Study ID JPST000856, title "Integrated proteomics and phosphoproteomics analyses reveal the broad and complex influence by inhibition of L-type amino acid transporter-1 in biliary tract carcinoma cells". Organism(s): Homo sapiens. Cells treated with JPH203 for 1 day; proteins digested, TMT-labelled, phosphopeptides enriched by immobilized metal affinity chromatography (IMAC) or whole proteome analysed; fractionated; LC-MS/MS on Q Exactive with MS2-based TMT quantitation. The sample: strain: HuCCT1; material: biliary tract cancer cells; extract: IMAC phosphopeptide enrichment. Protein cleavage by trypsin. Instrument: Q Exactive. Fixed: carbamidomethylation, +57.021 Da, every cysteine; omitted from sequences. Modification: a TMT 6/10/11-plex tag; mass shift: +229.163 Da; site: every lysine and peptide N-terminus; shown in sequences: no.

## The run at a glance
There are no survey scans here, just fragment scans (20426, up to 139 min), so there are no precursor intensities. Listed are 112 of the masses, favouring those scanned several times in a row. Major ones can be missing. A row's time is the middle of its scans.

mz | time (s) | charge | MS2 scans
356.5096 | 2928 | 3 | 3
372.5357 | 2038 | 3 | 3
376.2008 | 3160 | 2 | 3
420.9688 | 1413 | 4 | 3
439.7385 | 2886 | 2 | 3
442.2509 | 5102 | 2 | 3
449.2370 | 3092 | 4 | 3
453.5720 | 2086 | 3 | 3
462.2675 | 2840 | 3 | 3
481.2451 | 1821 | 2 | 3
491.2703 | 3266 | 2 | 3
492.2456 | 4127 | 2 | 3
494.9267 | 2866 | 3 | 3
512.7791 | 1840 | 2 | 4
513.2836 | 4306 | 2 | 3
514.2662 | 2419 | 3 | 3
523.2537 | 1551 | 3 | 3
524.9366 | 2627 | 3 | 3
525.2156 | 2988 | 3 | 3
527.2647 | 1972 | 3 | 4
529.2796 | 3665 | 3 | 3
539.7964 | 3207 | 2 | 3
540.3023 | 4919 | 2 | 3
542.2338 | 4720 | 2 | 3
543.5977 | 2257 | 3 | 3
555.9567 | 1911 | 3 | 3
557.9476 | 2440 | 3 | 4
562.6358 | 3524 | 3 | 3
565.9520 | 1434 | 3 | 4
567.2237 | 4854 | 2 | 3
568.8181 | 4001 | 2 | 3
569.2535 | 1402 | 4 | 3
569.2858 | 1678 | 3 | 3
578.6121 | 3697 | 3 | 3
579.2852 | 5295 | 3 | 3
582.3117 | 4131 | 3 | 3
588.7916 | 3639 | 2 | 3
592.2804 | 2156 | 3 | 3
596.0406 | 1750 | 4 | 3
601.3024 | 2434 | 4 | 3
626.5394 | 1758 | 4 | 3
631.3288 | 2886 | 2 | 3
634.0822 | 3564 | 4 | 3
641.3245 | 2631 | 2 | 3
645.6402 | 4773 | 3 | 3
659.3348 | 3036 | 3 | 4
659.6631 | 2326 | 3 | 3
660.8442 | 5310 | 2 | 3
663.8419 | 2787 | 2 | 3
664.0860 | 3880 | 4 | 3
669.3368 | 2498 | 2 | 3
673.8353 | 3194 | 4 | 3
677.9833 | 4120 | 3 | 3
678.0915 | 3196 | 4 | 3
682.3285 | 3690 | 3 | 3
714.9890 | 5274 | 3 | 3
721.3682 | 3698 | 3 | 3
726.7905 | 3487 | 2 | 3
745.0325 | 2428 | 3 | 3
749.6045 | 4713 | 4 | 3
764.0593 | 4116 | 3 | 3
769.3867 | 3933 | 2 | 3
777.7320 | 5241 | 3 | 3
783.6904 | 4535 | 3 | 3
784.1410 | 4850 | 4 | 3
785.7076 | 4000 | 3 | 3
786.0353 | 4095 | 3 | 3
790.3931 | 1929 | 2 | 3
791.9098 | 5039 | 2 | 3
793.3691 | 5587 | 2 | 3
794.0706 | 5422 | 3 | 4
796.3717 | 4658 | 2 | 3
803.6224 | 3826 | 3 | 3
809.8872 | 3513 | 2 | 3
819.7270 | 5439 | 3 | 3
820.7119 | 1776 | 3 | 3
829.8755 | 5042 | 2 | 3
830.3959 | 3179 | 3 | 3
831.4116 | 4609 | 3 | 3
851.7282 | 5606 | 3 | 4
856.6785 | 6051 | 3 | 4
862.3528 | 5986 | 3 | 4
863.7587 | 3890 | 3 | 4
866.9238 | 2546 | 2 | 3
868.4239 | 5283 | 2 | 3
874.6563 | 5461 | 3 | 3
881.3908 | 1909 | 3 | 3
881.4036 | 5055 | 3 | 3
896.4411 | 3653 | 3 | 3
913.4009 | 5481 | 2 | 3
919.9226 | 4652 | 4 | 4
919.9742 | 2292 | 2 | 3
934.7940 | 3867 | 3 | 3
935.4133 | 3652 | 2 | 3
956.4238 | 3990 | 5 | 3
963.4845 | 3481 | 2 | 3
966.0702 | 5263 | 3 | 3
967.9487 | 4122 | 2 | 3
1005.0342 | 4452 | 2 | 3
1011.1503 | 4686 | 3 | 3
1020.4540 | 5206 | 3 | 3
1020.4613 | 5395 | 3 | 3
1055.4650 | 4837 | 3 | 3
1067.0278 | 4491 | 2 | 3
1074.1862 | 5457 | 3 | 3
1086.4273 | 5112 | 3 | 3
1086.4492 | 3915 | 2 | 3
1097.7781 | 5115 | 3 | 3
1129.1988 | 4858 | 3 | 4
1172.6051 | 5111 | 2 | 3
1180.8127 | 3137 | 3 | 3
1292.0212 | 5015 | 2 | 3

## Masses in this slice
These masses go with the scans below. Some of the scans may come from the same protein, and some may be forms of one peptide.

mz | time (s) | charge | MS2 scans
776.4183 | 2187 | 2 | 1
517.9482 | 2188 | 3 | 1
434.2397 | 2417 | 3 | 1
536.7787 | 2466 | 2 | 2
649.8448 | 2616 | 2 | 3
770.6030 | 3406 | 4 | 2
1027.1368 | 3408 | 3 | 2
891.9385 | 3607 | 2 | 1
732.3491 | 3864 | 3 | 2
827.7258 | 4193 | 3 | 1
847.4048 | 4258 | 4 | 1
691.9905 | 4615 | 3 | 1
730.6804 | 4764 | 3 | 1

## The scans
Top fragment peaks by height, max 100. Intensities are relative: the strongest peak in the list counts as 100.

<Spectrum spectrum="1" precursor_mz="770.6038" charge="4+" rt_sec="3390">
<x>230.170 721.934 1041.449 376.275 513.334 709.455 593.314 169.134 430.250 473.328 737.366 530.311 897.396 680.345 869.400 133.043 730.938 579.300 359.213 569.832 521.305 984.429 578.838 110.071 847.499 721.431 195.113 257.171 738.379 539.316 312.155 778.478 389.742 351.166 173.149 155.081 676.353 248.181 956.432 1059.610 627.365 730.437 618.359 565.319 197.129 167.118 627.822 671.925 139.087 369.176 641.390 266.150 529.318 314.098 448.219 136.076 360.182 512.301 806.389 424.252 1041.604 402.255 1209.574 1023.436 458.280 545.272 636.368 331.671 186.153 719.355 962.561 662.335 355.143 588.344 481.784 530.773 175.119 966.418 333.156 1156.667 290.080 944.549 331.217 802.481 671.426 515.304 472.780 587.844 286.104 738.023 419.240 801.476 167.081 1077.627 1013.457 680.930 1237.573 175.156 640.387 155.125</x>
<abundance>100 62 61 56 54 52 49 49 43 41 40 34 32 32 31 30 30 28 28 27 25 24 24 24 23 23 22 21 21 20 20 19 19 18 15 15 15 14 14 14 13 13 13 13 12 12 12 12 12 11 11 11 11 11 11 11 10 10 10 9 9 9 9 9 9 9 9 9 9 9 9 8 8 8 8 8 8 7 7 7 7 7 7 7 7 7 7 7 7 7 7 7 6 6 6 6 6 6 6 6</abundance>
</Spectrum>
Peak labels: H immonium = 110.071, C(cam) immonium = 133.043, Y immonium = 136.076, internal GP = 155.081, internal PP-CO = 167.118, internal PV-CO = 169.134, internal PP = 195.113, internal PV = 197.129, whole tag = 230.170, y2++ = 257.171, internal EC = 290.080, internal PVD = 312.155, a1 = 331.217, internal CPP = 355.143, b1 = 359.213, internal GPVD = 369.176, y1 = 376.275, y5-H3PO4++ = 389.742, a2 = 402.255, b2 = 430.250, y7-H3PO4++ = 481.784, y2 = 513.334, y8-H3PO4++ = 530.311, y7++ = 530.773, a3 = 565.319, y9-H3PO4++ = 578.838, y8++ = 579.300, b3 = 593.314, y10-H3PO4++ = 627.365, y9++ = 627.822, b4-H2O = 662.335, y10++ = 676.353, b4 = 680.345, y4 = 709.455, b5-H2O = 719.355, b5 = 737.366, y5-H3PO4 = 778.478, a6 = 869.400, b6 = 897.396, a7 = 956.432, y7-H3PO4 = 962.561, b7-H2O = 966.418, b7 = 984.429, a8 = 1013.457, b8-H2O = 1023.436, b8 = 1041.449, y8-H3PO4 = 1059.610, y9-H3PO4 = 1156.667, a10 = 1209.574, b10 = 1237.573
Possible identities:
* EAYSGCSGPVDSECPPPPSS[+79.9663]PVHK (0.99)
From: Actin filament-associated protein 1 (AFAP1, Q8N556)

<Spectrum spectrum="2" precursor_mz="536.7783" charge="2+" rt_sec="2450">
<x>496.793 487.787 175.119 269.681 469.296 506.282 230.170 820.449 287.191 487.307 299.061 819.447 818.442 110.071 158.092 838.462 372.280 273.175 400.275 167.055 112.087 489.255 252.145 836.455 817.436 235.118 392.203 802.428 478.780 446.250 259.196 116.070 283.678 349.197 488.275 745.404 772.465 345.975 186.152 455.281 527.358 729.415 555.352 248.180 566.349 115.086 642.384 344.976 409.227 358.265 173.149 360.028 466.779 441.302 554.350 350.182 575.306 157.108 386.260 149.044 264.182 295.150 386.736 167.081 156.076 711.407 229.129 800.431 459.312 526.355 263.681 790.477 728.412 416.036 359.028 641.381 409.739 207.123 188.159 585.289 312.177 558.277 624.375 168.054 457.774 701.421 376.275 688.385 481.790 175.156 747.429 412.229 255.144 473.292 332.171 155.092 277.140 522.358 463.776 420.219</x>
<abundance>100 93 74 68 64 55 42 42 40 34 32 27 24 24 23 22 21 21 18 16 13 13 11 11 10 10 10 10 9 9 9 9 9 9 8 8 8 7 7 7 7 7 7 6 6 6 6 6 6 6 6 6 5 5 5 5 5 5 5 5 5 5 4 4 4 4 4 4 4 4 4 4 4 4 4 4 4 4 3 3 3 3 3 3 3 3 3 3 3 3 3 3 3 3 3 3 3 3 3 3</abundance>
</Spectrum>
Peak labels: H immonium = 110.071, R-NH3 immonium = 112.087, y1-H2O = 157.108, y1-NH3 = 158.092, y1 = 175.119, whole tag = 230.170, a1 = 259.196, b1 = 287.191, y2-NH3 = 295.150, y2 = 312.177, internal PPH = 332.171, a2 = 372.280, y3-NH3 = 392.203, b2 = 400.275, y3 = 409.227, b3-H3PO4 = 469.296, precursor-H3PO4++ = 487.787, y4-H2O = 488.275, y4-NH3 = 489.255, y4 = 506.282, b4-H3PO4 = 566.349, y5-H3PO4 = 575.306, y6-H3PO4 = 688.385
Possible identities:
* GIS[+79.9663]PPHR (0.99)
From: Isoform PML-2 of Protein PML (PML, P29590-8) (or a close relative)

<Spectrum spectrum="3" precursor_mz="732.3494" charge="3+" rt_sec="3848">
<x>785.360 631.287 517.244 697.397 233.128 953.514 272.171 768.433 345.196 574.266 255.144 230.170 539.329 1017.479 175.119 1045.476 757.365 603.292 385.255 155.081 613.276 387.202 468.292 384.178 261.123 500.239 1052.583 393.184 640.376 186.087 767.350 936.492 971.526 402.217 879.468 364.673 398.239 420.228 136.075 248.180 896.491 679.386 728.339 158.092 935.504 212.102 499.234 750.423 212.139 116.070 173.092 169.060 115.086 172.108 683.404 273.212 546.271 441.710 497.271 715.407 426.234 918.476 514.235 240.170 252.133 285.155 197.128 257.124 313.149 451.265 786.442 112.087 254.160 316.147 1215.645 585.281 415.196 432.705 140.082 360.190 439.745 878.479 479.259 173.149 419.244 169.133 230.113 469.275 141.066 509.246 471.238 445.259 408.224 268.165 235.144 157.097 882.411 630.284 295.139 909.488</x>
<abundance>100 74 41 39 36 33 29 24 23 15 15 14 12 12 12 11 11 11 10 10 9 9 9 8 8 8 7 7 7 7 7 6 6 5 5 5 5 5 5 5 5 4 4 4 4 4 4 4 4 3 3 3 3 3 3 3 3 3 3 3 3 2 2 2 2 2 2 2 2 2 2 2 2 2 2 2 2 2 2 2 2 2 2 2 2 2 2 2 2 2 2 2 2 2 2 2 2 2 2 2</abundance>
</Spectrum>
Peak labels: no assignments
Possible identities: unidentified

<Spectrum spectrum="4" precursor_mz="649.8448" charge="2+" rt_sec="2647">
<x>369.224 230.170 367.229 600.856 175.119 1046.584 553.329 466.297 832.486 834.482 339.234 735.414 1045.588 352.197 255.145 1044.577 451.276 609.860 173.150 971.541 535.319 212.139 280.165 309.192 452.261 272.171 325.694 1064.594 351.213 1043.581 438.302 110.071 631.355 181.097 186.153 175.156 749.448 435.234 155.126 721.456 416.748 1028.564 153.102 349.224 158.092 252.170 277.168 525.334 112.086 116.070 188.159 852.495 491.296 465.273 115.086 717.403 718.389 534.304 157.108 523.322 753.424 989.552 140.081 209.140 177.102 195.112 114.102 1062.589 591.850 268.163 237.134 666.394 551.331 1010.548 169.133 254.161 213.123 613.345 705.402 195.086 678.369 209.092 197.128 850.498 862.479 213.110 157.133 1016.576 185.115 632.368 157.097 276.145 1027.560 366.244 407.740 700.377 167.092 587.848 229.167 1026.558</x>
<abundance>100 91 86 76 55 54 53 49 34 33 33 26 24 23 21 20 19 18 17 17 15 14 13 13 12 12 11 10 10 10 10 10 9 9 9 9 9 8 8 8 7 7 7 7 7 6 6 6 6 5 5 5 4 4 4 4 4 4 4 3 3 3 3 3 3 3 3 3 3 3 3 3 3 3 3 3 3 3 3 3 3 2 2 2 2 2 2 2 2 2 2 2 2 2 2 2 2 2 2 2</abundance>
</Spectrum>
Peak labels: H immonium = 110.071, R-NH3 immonium = 112.086, y1-H2O = 157.108, y1-NH3 = 158.092, internal PV-CO = 169.133, y1 = 175.119, internal PP = 195.112, internal PV = 197.128, whole tag = 230.170, y2-H2O = 254.161, y2-NH3 = 255.145, y2 = 272.171, b4++ = 325.694, a1 = 339.234, y3-H2O = 351.213, y3-NH3 = 352.197, b1 = 367.229, y3 = 369.224, b6-H3PO4++ = 416.748, a2 = 438.302, y4-H3PO4 = 452.261, b7-H3PO4++ = 465.273, b2 = 466.297, a3 = 525.334, b3-H2O = 535.319, y5-H3PO4 = 551.331, b3 = 553.329, precursor-H3PO4++ = 600.856, b4-H2O = 632.368, a5 = 721.456, y7-H3PO4 = 735.414, b5 = 749.448, b6-H3PO4 = 832.486, y8-H3PO4 = 834.482
Possible identities:
* HVSPVT[+79.9663]PPR (0.99)
From: Disintegrin and metalloproteinase domain-containing protein 9 (ADAM9, Q13443)

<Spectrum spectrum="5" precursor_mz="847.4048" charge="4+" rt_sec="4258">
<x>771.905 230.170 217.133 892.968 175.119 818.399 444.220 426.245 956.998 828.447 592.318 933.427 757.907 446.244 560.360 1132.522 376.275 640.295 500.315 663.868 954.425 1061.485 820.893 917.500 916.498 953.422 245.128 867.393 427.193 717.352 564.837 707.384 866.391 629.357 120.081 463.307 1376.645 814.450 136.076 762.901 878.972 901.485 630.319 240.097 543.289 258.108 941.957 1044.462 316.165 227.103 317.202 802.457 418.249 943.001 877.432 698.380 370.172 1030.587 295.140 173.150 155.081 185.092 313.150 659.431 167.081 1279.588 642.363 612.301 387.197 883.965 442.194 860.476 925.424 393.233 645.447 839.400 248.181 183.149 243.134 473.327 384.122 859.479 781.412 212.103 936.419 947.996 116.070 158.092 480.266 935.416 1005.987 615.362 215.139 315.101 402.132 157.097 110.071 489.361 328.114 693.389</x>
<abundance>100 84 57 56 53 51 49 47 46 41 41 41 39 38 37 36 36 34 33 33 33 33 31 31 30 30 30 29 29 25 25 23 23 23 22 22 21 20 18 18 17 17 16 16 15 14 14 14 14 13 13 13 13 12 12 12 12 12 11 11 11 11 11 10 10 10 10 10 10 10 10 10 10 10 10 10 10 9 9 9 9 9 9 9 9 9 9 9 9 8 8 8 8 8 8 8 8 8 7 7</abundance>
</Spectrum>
Peak labels: F immonium = 120.081, internal GP = 155.081, internal VG = 157.097, y1-NH3 = 158.092, y1 = 175.119, internal EL-CO = 215.139, internal PF-CO = 217.133, internal EP = 227.103, whole tag = 230.170, internal EQ-H2O = 240.097, internal EL = 243.134, internal PF = 245.128, internal EQ = 258.108, internal PFA = 316.165, b1 = 317.202, y3-NH3 = 370.172, y3 = 387.197, a2 = 418.249, y4-NH3 = 427.193, y4 = 444.220, b2 = 446.244, b5++ = 500.315, b6++ = 564.837, b7++ = 629.357, y6 = 630.319, y12++ = 640.295, b4 = 642.363, b8-H3PO4++ = 663.868, b9-H3PO4++ = 707.384, y7 = 717.352, b10-H3PO4++ = 771.905, y8 = 818.399, b10++ = 820.893, b11-H3PO4++ = 828.447, b11++ = 877.432, b12-H3PO4++ = 892.968, y9 = 933.427, b12++ = 941.957, b13-H3PO4++ = 956.998, b13++ = 1005.987, y10-NH3 = 1044.462, y10 = 1061.485, y11 = 1132.522, y12 = 1279.588, y13 = 1376.645
Possible identities:
* SEPVKEES[+79.9663]SELEQPFAQDTSSVGPDR (0.90)
* SEPVKEESS[+79.9663]ELEQPFAQDTSSVGPDR (0.10)
The site of the modification is ambiguous.
From: Scaffold attachment factor B1 (SAFB, Q15424) (or a close relative)

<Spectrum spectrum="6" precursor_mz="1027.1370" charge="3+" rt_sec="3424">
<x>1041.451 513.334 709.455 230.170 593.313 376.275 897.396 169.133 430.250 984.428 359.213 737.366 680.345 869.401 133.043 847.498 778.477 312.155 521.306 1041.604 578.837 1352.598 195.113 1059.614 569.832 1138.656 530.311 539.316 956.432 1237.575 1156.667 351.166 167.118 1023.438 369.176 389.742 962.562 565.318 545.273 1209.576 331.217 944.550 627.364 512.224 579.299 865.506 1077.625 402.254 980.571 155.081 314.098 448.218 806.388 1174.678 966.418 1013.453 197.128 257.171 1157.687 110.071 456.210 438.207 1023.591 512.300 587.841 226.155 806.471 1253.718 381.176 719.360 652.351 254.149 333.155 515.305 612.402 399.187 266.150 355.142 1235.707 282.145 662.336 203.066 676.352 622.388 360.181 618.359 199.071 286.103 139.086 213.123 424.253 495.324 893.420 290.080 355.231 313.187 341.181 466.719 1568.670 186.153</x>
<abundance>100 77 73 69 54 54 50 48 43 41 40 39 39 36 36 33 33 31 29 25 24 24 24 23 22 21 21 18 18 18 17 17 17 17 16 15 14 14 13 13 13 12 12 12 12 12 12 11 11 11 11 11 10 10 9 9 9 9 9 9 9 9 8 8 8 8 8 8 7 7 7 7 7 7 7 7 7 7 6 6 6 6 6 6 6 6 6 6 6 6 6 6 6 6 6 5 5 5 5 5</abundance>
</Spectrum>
The same neutral mass as scan 1, in a different charge state. The peaks in common include scan 1's b8, b10, y1, y2, y2++, y4, y8++ and y10++.
Peak labels: H immonium = 110.071, C(cam) immonium = 133.043, internal GP = 155.081, internal PP-CO = 167.118, internal PV-CO = 169.133, internal PP = 195.113, internal PV = 197.128, internal DS = 203.066, whole tag = 230.170, internal GPV = 254.149, y2++ = 257.171, internal PPS = 282.145, internal EC = 290.080, internal PVD = 312.155, a1 = 331.217, internal SGPV = 341.181, internal CPP = 355.142, y4++ = 355.231, b1 = 359.213, internal GPVD = 369.176, y1 = 376.275, y5-H3PO4++ = 389.742, internal PVDS = 399.187, a2 = 402.254, b2 = 430.250, y2-H2O = 495.324, y2 = 513.334, y8-H3PO4++ = 530.311, a3 = 565.318, y9-H3PO4++ = 578.837, y8++ = 579.299, b3 = 593.313, y3 = 612.402, y10-H3PO4++ = 627.364, a4 = 652.351, b4-H2O = 662.336, y10++ = 676.352, b4 = 680.345, y4 = 709.455, b5-H2O = 719.360, b5 = 737.366, y5-H3PO4 = 778.477, y6-H3PO4 = 865.506, a6 = 869.401, b6 = 897.396, a7 = 956.432, y7-H3PO4 = 962.562, b7-H2O = 966.418, b7 = 984.428, a8 = 1013.453, b8-H2O = 1023.438, b8 = 1041.451, y8-H3PO4 = 1059.614, y9-H3PO4 = 1156.667, a10 = 1209.576, b10 = 1237.575, y10-H3PO4 = 1253.718, b11 = 1352.598, b13 = 1568.670
Possible identities:
* EAYSGCSGPVDSECPPPPSS[+79.9663]PVHK (0.99)
From: Actin filament-associated protein 1 (AFAP1, Q8N556)

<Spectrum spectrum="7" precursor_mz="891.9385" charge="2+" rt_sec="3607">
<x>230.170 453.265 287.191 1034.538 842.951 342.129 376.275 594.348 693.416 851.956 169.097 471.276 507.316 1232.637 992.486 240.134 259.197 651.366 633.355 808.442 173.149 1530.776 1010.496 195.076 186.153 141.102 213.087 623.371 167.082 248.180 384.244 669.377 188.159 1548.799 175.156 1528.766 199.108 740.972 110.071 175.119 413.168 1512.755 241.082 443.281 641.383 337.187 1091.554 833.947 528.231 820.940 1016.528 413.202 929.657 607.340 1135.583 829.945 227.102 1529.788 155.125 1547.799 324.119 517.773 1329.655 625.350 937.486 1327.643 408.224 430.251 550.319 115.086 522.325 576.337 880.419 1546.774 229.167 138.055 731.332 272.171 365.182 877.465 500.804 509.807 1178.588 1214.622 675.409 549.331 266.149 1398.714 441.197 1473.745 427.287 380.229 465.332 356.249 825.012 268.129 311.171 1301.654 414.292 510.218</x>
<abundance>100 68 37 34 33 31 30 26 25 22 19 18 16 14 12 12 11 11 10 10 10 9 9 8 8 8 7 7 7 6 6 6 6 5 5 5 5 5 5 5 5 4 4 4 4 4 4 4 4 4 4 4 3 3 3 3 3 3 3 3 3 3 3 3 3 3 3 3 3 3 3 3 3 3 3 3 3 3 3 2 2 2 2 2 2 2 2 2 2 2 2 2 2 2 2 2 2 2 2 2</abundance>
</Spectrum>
Peak labels: internal PT = 199.108, internal PE = 227.102, whole tag = 230.170, a1 = 259.197, b1 = 287.191, internal PED-H2O = 324.119, internal PED = 342.129, a2 = 356.249, y1 = 376.275, b2 = 384.244, internal PEDV = 441.197, b3-H3PO4 = 453.265, y2 = 507.316, y7++ = 517.773, internal PEDVS = 528.231, b4-H3PO4 = 550.319, y3-H2O = 576.337, y3 = 594.348, b5-H3PO4 = 651.366, y4-H2O = 675.409, y4 = 693.416, b5-H2O = 731.332, y5 = 808.442, precursor-H3PO4++ = 842.951, b7-H3PO4 = 877.465, y6 = 937.486, b8-H3PO4 = 992.486, y7-H2O = 1016.528, y7 = 1034.538, b9-H3PO4 = 1091.554, y8 = 1135.583, b10-H3PO4 = 1178.588, y9-H2O = 1214.622, y9 = 1232.637, y10-H3PO4 = 1301.654, y11-H3PO4 = 1398.714
Possible identities:
* GPS[+79.9663]PTPEDVSMK (0.98)
From: G2/mitotic-specific cyclin-B2 (CCNB2, O95067)

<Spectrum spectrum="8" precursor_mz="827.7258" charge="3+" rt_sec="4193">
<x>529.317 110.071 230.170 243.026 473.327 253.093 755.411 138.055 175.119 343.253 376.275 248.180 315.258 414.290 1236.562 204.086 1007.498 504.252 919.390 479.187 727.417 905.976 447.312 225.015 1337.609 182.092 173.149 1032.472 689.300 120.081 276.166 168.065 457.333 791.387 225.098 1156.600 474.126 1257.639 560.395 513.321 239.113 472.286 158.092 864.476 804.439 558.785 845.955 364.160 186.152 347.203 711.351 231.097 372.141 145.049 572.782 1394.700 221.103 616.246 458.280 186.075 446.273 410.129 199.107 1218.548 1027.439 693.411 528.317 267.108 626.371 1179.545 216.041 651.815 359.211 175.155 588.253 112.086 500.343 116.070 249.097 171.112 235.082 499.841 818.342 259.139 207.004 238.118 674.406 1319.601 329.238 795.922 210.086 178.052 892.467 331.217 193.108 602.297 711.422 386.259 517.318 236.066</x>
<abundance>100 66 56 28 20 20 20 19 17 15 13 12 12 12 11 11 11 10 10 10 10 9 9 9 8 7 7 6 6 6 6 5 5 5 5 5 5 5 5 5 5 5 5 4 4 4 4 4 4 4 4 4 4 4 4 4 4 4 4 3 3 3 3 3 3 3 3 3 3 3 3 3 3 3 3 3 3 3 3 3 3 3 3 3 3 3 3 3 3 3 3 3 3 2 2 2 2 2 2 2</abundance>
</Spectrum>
Peak labels: H immonium = 110.071, R-NH3 immonium = 112.086, F immonium = 120.081, y1-NH3 = 158.092, internal VA = 171.112, y1 = 175.119, Y(ph) immonium = 216.041, internal HT-H2O = 221.103, internal HD-CO = 225.098, whole tag = 230.170, internal TE = 231.097, internal HT = 239.113, internal EH-H2O = 249.097, internal HD = 253.093, y2-NH3 = 259.139, internal EH = 267.108, y2 = 276.166, a1 = 315.258, b1 = 343.253, y3 = 347.203, internal PEH = 364.160, b2 = 414.290, y4 = 446.273, internal TEY[+79.9663] = 474.126, internal DPEH = 479.187, b7++ = 504.252, b3 = 529.317, b8++ = 572.782, internal PEHDH = 616.246, b4 = 626.371, b10++ = 651.815, y5 = 689.300, a5 = 727.417, b5 = 755.411, y6 = 818.342, a6 = 864.476, b6 = 892.467, y7 = 919.390, b7 = 1007.498, y8 = 1032.472, y9 = 1179.545, y10-H2O = 1218.548, y10 = 1236.562, y11-H2O = 1319.601, y11 = 1337.609
Possible identities:
* IADPEHDHTGFLTEY[+79.9663]VATR (0.99)
From: Mitogen-activated protein kinase 3 (MAPK3, P27361)

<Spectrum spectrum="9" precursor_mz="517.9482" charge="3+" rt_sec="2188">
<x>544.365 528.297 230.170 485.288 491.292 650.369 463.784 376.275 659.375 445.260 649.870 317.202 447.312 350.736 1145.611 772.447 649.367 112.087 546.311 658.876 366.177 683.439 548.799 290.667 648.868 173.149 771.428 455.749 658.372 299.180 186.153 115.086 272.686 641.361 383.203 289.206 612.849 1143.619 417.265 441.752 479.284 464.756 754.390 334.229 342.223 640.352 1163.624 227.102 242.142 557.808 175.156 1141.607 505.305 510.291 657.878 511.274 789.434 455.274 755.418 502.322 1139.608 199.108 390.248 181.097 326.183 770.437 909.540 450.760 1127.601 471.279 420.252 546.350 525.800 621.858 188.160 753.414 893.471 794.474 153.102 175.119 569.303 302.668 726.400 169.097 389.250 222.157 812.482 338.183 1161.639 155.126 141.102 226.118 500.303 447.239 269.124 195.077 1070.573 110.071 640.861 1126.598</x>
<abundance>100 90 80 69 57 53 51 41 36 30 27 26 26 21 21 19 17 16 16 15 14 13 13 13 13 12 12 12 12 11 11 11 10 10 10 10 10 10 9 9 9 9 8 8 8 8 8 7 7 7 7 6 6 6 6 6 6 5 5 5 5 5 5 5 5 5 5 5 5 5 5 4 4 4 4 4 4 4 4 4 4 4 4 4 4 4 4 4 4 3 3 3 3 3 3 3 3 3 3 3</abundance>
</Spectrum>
Peak labels: R-NH3 immonium = 112.087, internal PA-CO = 141.102, internal PA = 169.097, internal PE-CO = 199.108, internal PE = 227.102, whole tag = 230.170, y3++ = 272.686, a1 = 289.206, b1 = 317.202, y4-NH3++ = 342.223, y4++ = 350.736, y1 = 376.275, internal PER = 383.203, a2 = 417.265, b2 = 445.260, y2 = 447.312, y6-NH3++ = 455.274, b6-H3PO4++ = 455.749, y6++ = 463.784, precursor-H3PO4+++ = 485.288, y7-H3PO4++ = 505.305, b3-H3PO4 = 528.297, y3 = 544.365, y4-NH3 = 683.439, b5-H3PO4 = 754.390, y5-NH3 = 812.482, y6-NH3 = 909.540
Possible identities:
* SQT[+79.9663]PERPAK (0.99)
From: Nuclear envelope pore membrane protein POM 121 (POM121, Q96HA1) (or a close relative)

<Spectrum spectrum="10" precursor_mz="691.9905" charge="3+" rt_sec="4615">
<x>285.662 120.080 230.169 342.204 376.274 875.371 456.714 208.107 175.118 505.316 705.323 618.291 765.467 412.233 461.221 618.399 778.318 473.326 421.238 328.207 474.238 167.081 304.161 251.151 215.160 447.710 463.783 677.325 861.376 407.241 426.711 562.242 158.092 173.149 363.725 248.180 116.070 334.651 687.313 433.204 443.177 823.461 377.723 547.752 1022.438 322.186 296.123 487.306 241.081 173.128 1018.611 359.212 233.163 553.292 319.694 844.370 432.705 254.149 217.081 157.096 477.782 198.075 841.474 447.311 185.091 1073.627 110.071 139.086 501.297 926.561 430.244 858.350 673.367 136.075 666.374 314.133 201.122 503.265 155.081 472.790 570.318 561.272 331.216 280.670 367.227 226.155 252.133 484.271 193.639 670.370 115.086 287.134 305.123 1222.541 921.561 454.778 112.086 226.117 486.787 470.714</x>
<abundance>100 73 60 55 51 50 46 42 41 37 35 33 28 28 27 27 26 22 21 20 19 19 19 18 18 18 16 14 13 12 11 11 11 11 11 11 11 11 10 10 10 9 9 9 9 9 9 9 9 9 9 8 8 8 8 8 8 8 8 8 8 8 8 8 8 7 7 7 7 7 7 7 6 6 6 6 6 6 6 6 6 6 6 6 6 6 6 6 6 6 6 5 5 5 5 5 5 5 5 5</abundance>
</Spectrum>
Peak labels: R-NH3 immonium = 112.086, F immonium = 120.080, y1-NH3 = 158.092, y1 = 175.118, b1++ = 193.639, whole tag = 230.169, b2++ = 251.151, b3-H3PO4++ = 285.662, y2-NH3 = 287.134, internal PSE-H2O = 296.123, y2 = 304.161, internal PSE = 314.133, b3++ = 334.651, b4-H3PO4++ = 342.204, b5-H3PO4++ = 377.723, b6-H3PO4++ = 421.238, b5++ = 426.711, y3 = 433.204, internal PSEE = 443.177, b6-H2O++ = 461.221, b7-H3PO4++ = 477.782, b2-NH3 = 484.271, b2 = 501.297, y4 = 562.242, b3-H3PO4 = 570.318, y6 = 778.318, b6-H3PO4 = 841.474, y7-NH3 = 858.350, y7 = 875.371, y8 = 1022.438
Possible identities:
* RDS[+79.9663]LASLFPSEEEER (0.90)
From: Kinesin light chain 3 (KLC3, Q6P597)

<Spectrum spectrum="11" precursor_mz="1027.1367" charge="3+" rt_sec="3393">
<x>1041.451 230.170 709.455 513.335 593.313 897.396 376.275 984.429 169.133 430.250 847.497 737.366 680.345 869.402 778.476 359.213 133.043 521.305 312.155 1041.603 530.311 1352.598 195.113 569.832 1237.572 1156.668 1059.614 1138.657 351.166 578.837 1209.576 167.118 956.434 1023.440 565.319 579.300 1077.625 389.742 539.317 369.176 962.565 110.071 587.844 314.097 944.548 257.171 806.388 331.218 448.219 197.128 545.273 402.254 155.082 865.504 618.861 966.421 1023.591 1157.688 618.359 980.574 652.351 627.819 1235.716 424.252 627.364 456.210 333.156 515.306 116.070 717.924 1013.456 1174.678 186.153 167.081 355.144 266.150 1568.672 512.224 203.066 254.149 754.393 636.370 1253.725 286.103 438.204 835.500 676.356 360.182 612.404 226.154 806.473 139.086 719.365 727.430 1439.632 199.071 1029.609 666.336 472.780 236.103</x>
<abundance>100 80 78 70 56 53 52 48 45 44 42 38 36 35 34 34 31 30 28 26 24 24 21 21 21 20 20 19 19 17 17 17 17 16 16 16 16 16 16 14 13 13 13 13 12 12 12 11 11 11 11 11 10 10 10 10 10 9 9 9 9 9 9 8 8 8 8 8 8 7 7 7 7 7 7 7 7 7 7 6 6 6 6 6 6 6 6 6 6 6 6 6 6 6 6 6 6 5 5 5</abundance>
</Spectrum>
The same precursor as scan 6. Recurring here: that scan's b13, y1, y2, y2++, y3, y4, y8++ and y10++.
Peak labels: H immonium = 110.071, C(cam) immonium = 133.043, internal GP = 155.082, internal PP-CO = 167.118, internal PV-CO = 169.133, internal PP = 195.113, internal PV = 197.128, internal DS = 203.066, whole tag = 230.170, internal GPV = 254.149, y2++ = 257.171, internal PVD = 312.155, a1 = 331.218, internal CPP = 355.144, b1 = 359.213, internal GPVD = 369.176, y1 = 376.275, y5-H3PO4++ = 389.742, a2 = 402.254, b2 = 430.250, y2 = 513.335, y8-H3PO4++ = 530.311, a3 = 565.319, y9-H3PO4++ = 578.837, y8++ = 579.300, b3 = 593.313, y3 = 612.404, y10-H3PO4++ = 627.364, a4 = 652.351, y10++ = 676.356, b4 = 680.345, y4 = 709.455, b5 = 737.366, y5-H3PO4 = 778.476, y6-H3PO4 = 865.504, a6 = 869.402, b6 = 897.396, a7 = 956.434, y7-H3PO4 = 962.565, b7-H2O = 966.421, b7 = 984.429, a8 = 1013.456, b8-H2O = 1023.440, b8 = 1041.451, y8-H3PO4 = 1059.614, y9-H3PO4 = 1156.668, a10 = 1209.576, b10 = 1237.572, y10-H3PO4 = 1253.725, b11 = 1352.598, b12 = 1439.632, b13 = 1568.672
Possible identities:
* EAYSGCSGPVDSECPPPPSS[+79.9663]PVHK (0.99)
From: Actin filament-associated protein 1 (AFAP1, Q8N556)

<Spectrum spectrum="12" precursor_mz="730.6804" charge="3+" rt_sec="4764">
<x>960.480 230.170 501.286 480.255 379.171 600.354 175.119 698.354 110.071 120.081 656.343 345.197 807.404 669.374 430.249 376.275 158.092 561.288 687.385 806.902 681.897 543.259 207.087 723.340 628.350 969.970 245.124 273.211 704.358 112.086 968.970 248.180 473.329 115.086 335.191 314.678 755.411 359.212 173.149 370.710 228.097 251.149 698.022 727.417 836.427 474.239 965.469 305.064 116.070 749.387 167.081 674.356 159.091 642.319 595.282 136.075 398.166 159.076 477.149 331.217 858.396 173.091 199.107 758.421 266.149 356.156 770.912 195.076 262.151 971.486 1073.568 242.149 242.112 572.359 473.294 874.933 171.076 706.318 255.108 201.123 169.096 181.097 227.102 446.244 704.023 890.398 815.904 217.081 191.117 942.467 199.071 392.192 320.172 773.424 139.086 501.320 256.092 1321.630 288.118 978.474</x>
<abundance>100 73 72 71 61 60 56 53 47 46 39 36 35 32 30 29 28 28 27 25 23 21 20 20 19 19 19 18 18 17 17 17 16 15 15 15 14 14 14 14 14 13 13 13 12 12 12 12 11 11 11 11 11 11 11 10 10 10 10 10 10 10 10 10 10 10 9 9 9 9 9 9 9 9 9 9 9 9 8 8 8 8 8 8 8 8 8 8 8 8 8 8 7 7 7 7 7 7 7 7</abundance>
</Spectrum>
Peak labels: R-NH3 immonium = 112.086, F immonium = 120.081, y1-NH3 = 158.092, y1 = 175.119, whole tag = 230.170, y2-NH3 = 245.124, y2 = 262.151, b1 = 345.197, y3-NH3 = 392.192, a2 = 446.244, b2 = 474.239, y4 = 480.255, b3-H3PO4 = 543.259, y9++ = 561.288, y5 = 595.282, b4-H3PO4 = 656.343, precursor-H3PO4+++ = 698.022, y6-NH3 = 706.318, y6 = 723.340, b11-H3PO4++ = 749.387, b5-H3PO4 = 755.411, b12-H3PO4++ = 806.902, b12-H3PO4++ isotope = 807.404, y7 = 836.427, y8 = 965.469, b7-H3PO4 = 971.486
Possible identities:
* DES[+79.9663]LVTDRELQDAFSR (0.60)
* DESLVT[+79.9663]DRELQDAFSR (0.35)
The site of the modification is ambiguous.
From: Probable rRNA-processing protein EBP2 (EBNA1BP2, Q99848)

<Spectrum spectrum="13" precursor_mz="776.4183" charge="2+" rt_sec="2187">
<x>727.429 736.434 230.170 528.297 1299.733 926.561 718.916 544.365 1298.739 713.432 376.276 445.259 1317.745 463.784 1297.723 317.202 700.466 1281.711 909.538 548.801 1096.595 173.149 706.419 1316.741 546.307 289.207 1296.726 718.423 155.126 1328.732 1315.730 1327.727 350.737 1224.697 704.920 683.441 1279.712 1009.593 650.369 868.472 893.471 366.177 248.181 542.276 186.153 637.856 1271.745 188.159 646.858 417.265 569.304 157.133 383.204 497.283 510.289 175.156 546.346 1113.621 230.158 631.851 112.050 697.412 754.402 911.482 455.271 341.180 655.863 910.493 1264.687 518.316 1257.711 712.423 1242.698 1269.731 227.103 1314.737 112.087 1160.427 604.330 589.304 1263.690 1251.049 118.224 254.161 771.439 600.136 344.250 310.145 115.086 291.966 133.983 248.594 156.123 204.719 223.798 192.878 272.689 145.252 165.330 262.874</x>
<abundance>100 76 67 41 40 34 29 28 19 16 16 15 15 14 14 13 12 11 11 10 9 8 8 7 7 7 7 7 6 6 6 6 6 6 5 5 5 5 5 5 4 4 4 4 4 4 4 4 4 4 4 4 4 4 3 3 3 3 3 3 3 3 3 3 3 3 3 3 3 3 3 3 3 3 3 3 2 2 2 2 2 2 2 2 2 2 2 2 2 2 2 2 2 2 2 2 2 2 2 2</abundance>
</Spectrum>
Same neutral mass as scan 9, in a different charge state and at about the same time. The peaks in common include scan 9's b1, b2, y1, y3, y4++ and y6++.
Peak labels: R-NH3 immonium = 112.087, whole tag = 230.170, a1 = 289.207, b1 = 317.202, y4++ = 350.737, y1 = 376.276, internal PER = 383.204, a2 = 417.265, b2 = 445.259, y6-NH3++ = 455.271, y6++ = 463.784, b3-H3PO4 = 528.297, y3 = 544.365, y4-NH3 = 683.441, y4 = 700.466, precursor-H3PO4++ = 727.429, y6-NH3 = 909.538, b6-H3PO4 = 910.493, y6 = 926.561, y7-H3PO4 = 1009.593
Possible identities:
* SQT[+79.9663]PERPAK (0.99)
From: Nuclear envelope pore membrane protein POM 121 (POM121, Q96HA1) (or a close relative)

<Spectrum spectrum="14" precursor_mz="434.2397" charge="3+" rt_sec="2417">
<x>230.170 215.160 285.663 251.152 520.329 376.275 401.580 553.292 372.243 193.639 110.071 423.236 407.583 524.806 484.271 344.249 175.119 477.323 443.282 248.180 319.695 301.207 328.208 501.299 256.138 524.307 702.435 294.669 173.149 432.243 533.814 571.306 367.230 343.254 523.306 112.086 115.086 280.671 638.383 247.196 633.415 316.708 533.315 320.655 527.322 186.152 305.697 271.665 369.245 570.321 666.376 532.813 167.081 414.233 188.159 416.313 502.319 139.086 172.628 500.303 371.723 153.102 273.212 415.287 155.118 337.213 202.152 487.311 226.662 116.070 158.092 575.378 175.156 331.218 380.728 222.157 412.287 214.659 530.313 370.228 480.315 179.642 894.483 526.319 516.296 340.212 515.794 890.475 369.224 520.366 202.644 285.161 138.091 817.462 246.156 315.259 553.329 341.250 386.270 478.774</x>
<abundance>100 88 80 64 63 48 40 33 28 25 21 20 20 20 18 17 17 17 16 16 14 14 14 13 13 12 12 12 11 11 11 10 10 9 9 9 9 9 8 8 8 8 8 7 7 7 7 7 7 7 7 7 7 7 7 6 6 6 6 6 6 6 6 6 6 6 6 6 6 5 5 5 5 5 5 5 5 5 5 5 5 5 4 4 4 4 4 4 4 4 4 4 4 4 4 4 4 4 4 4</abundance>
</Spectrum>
Peak labels: R-NH3 immonium = 112.086, b1++ = 193.639, whole tag = 230.170, b2++ = 251.152, b3-H3PO4++ = 285.663, y1 = 376.275, b1 = 386.270, precursor-H3PO4+++ = 401.580, b6-H3PO4++ = 414.233, y2-H2O = 415.287, b2-NH3 = 484.271, b2 = 501.299, y3-H2O = 502.319, y3 = 520.329, b3-H3PO4 = 570.321, y4 = 633.415, y5-H3PO4 = 702.435, y6-H3PO4 = 817.462
Possible identities:
* RDS[+79.9663]LSGK (0.99)
From: Kinesin-associated protein 3 (KIFAP3, Q92845)

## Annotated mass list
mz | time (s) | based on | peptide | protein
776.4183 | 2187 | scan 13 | SQT[+79.9663]PERPAK | POM121 (or a close relative)
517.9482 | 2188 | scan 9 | SQT[+79.9663]PERPAK | POM121 (or a close relative)
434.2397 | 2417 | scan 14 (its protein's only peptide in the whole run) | RDS[+79.9663]LSGK | KIFAP3 (rests on one peptide)
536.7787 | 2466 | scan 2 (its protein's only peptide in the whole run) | GIS[+79.9663]PPHR | PML (or a close relative) (rests on one peptide)
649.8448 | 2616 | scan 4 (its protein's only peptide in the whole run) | HVSPVT[+79.9663]PPR | ADAM9 (rests on one peptide)
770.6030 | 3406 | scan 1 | EAYSGCSGPVDSECPPPPSS[+79.9663]PVHK | AFAP1
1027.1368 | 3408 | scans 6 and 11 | EAYSGCSGPVDSECPPPPSS[+79.9663]PVHK | AFAP1
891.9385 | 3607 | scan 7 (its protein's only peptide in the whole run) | GPS[+79.9663]PTPEDVSMK | CCNB2 (rests on one peptide)
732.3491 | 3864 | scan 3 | no label | -
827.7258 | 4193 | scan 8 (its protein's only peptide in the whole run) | IADPEHDHTGFLTEY[+79.9663]VATR | MAPK3 (rests on one peptide)
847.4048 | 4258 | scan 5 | SEPVKEES[+79.9663]SELEQPFAQDTSSVGPDR (site uncertain) | SAFB (or a close relative)
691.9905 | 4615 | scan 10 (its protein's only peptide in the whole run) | RDS[+79.9663]LASLFPSEEEER | KLC3 (rests on one peptide)
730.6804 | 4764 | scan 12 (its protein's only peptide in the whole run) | DES[+79.9663]LVTDRELQDAFSR (site uncertain) | EBNA1BP2 (rests on one peptide)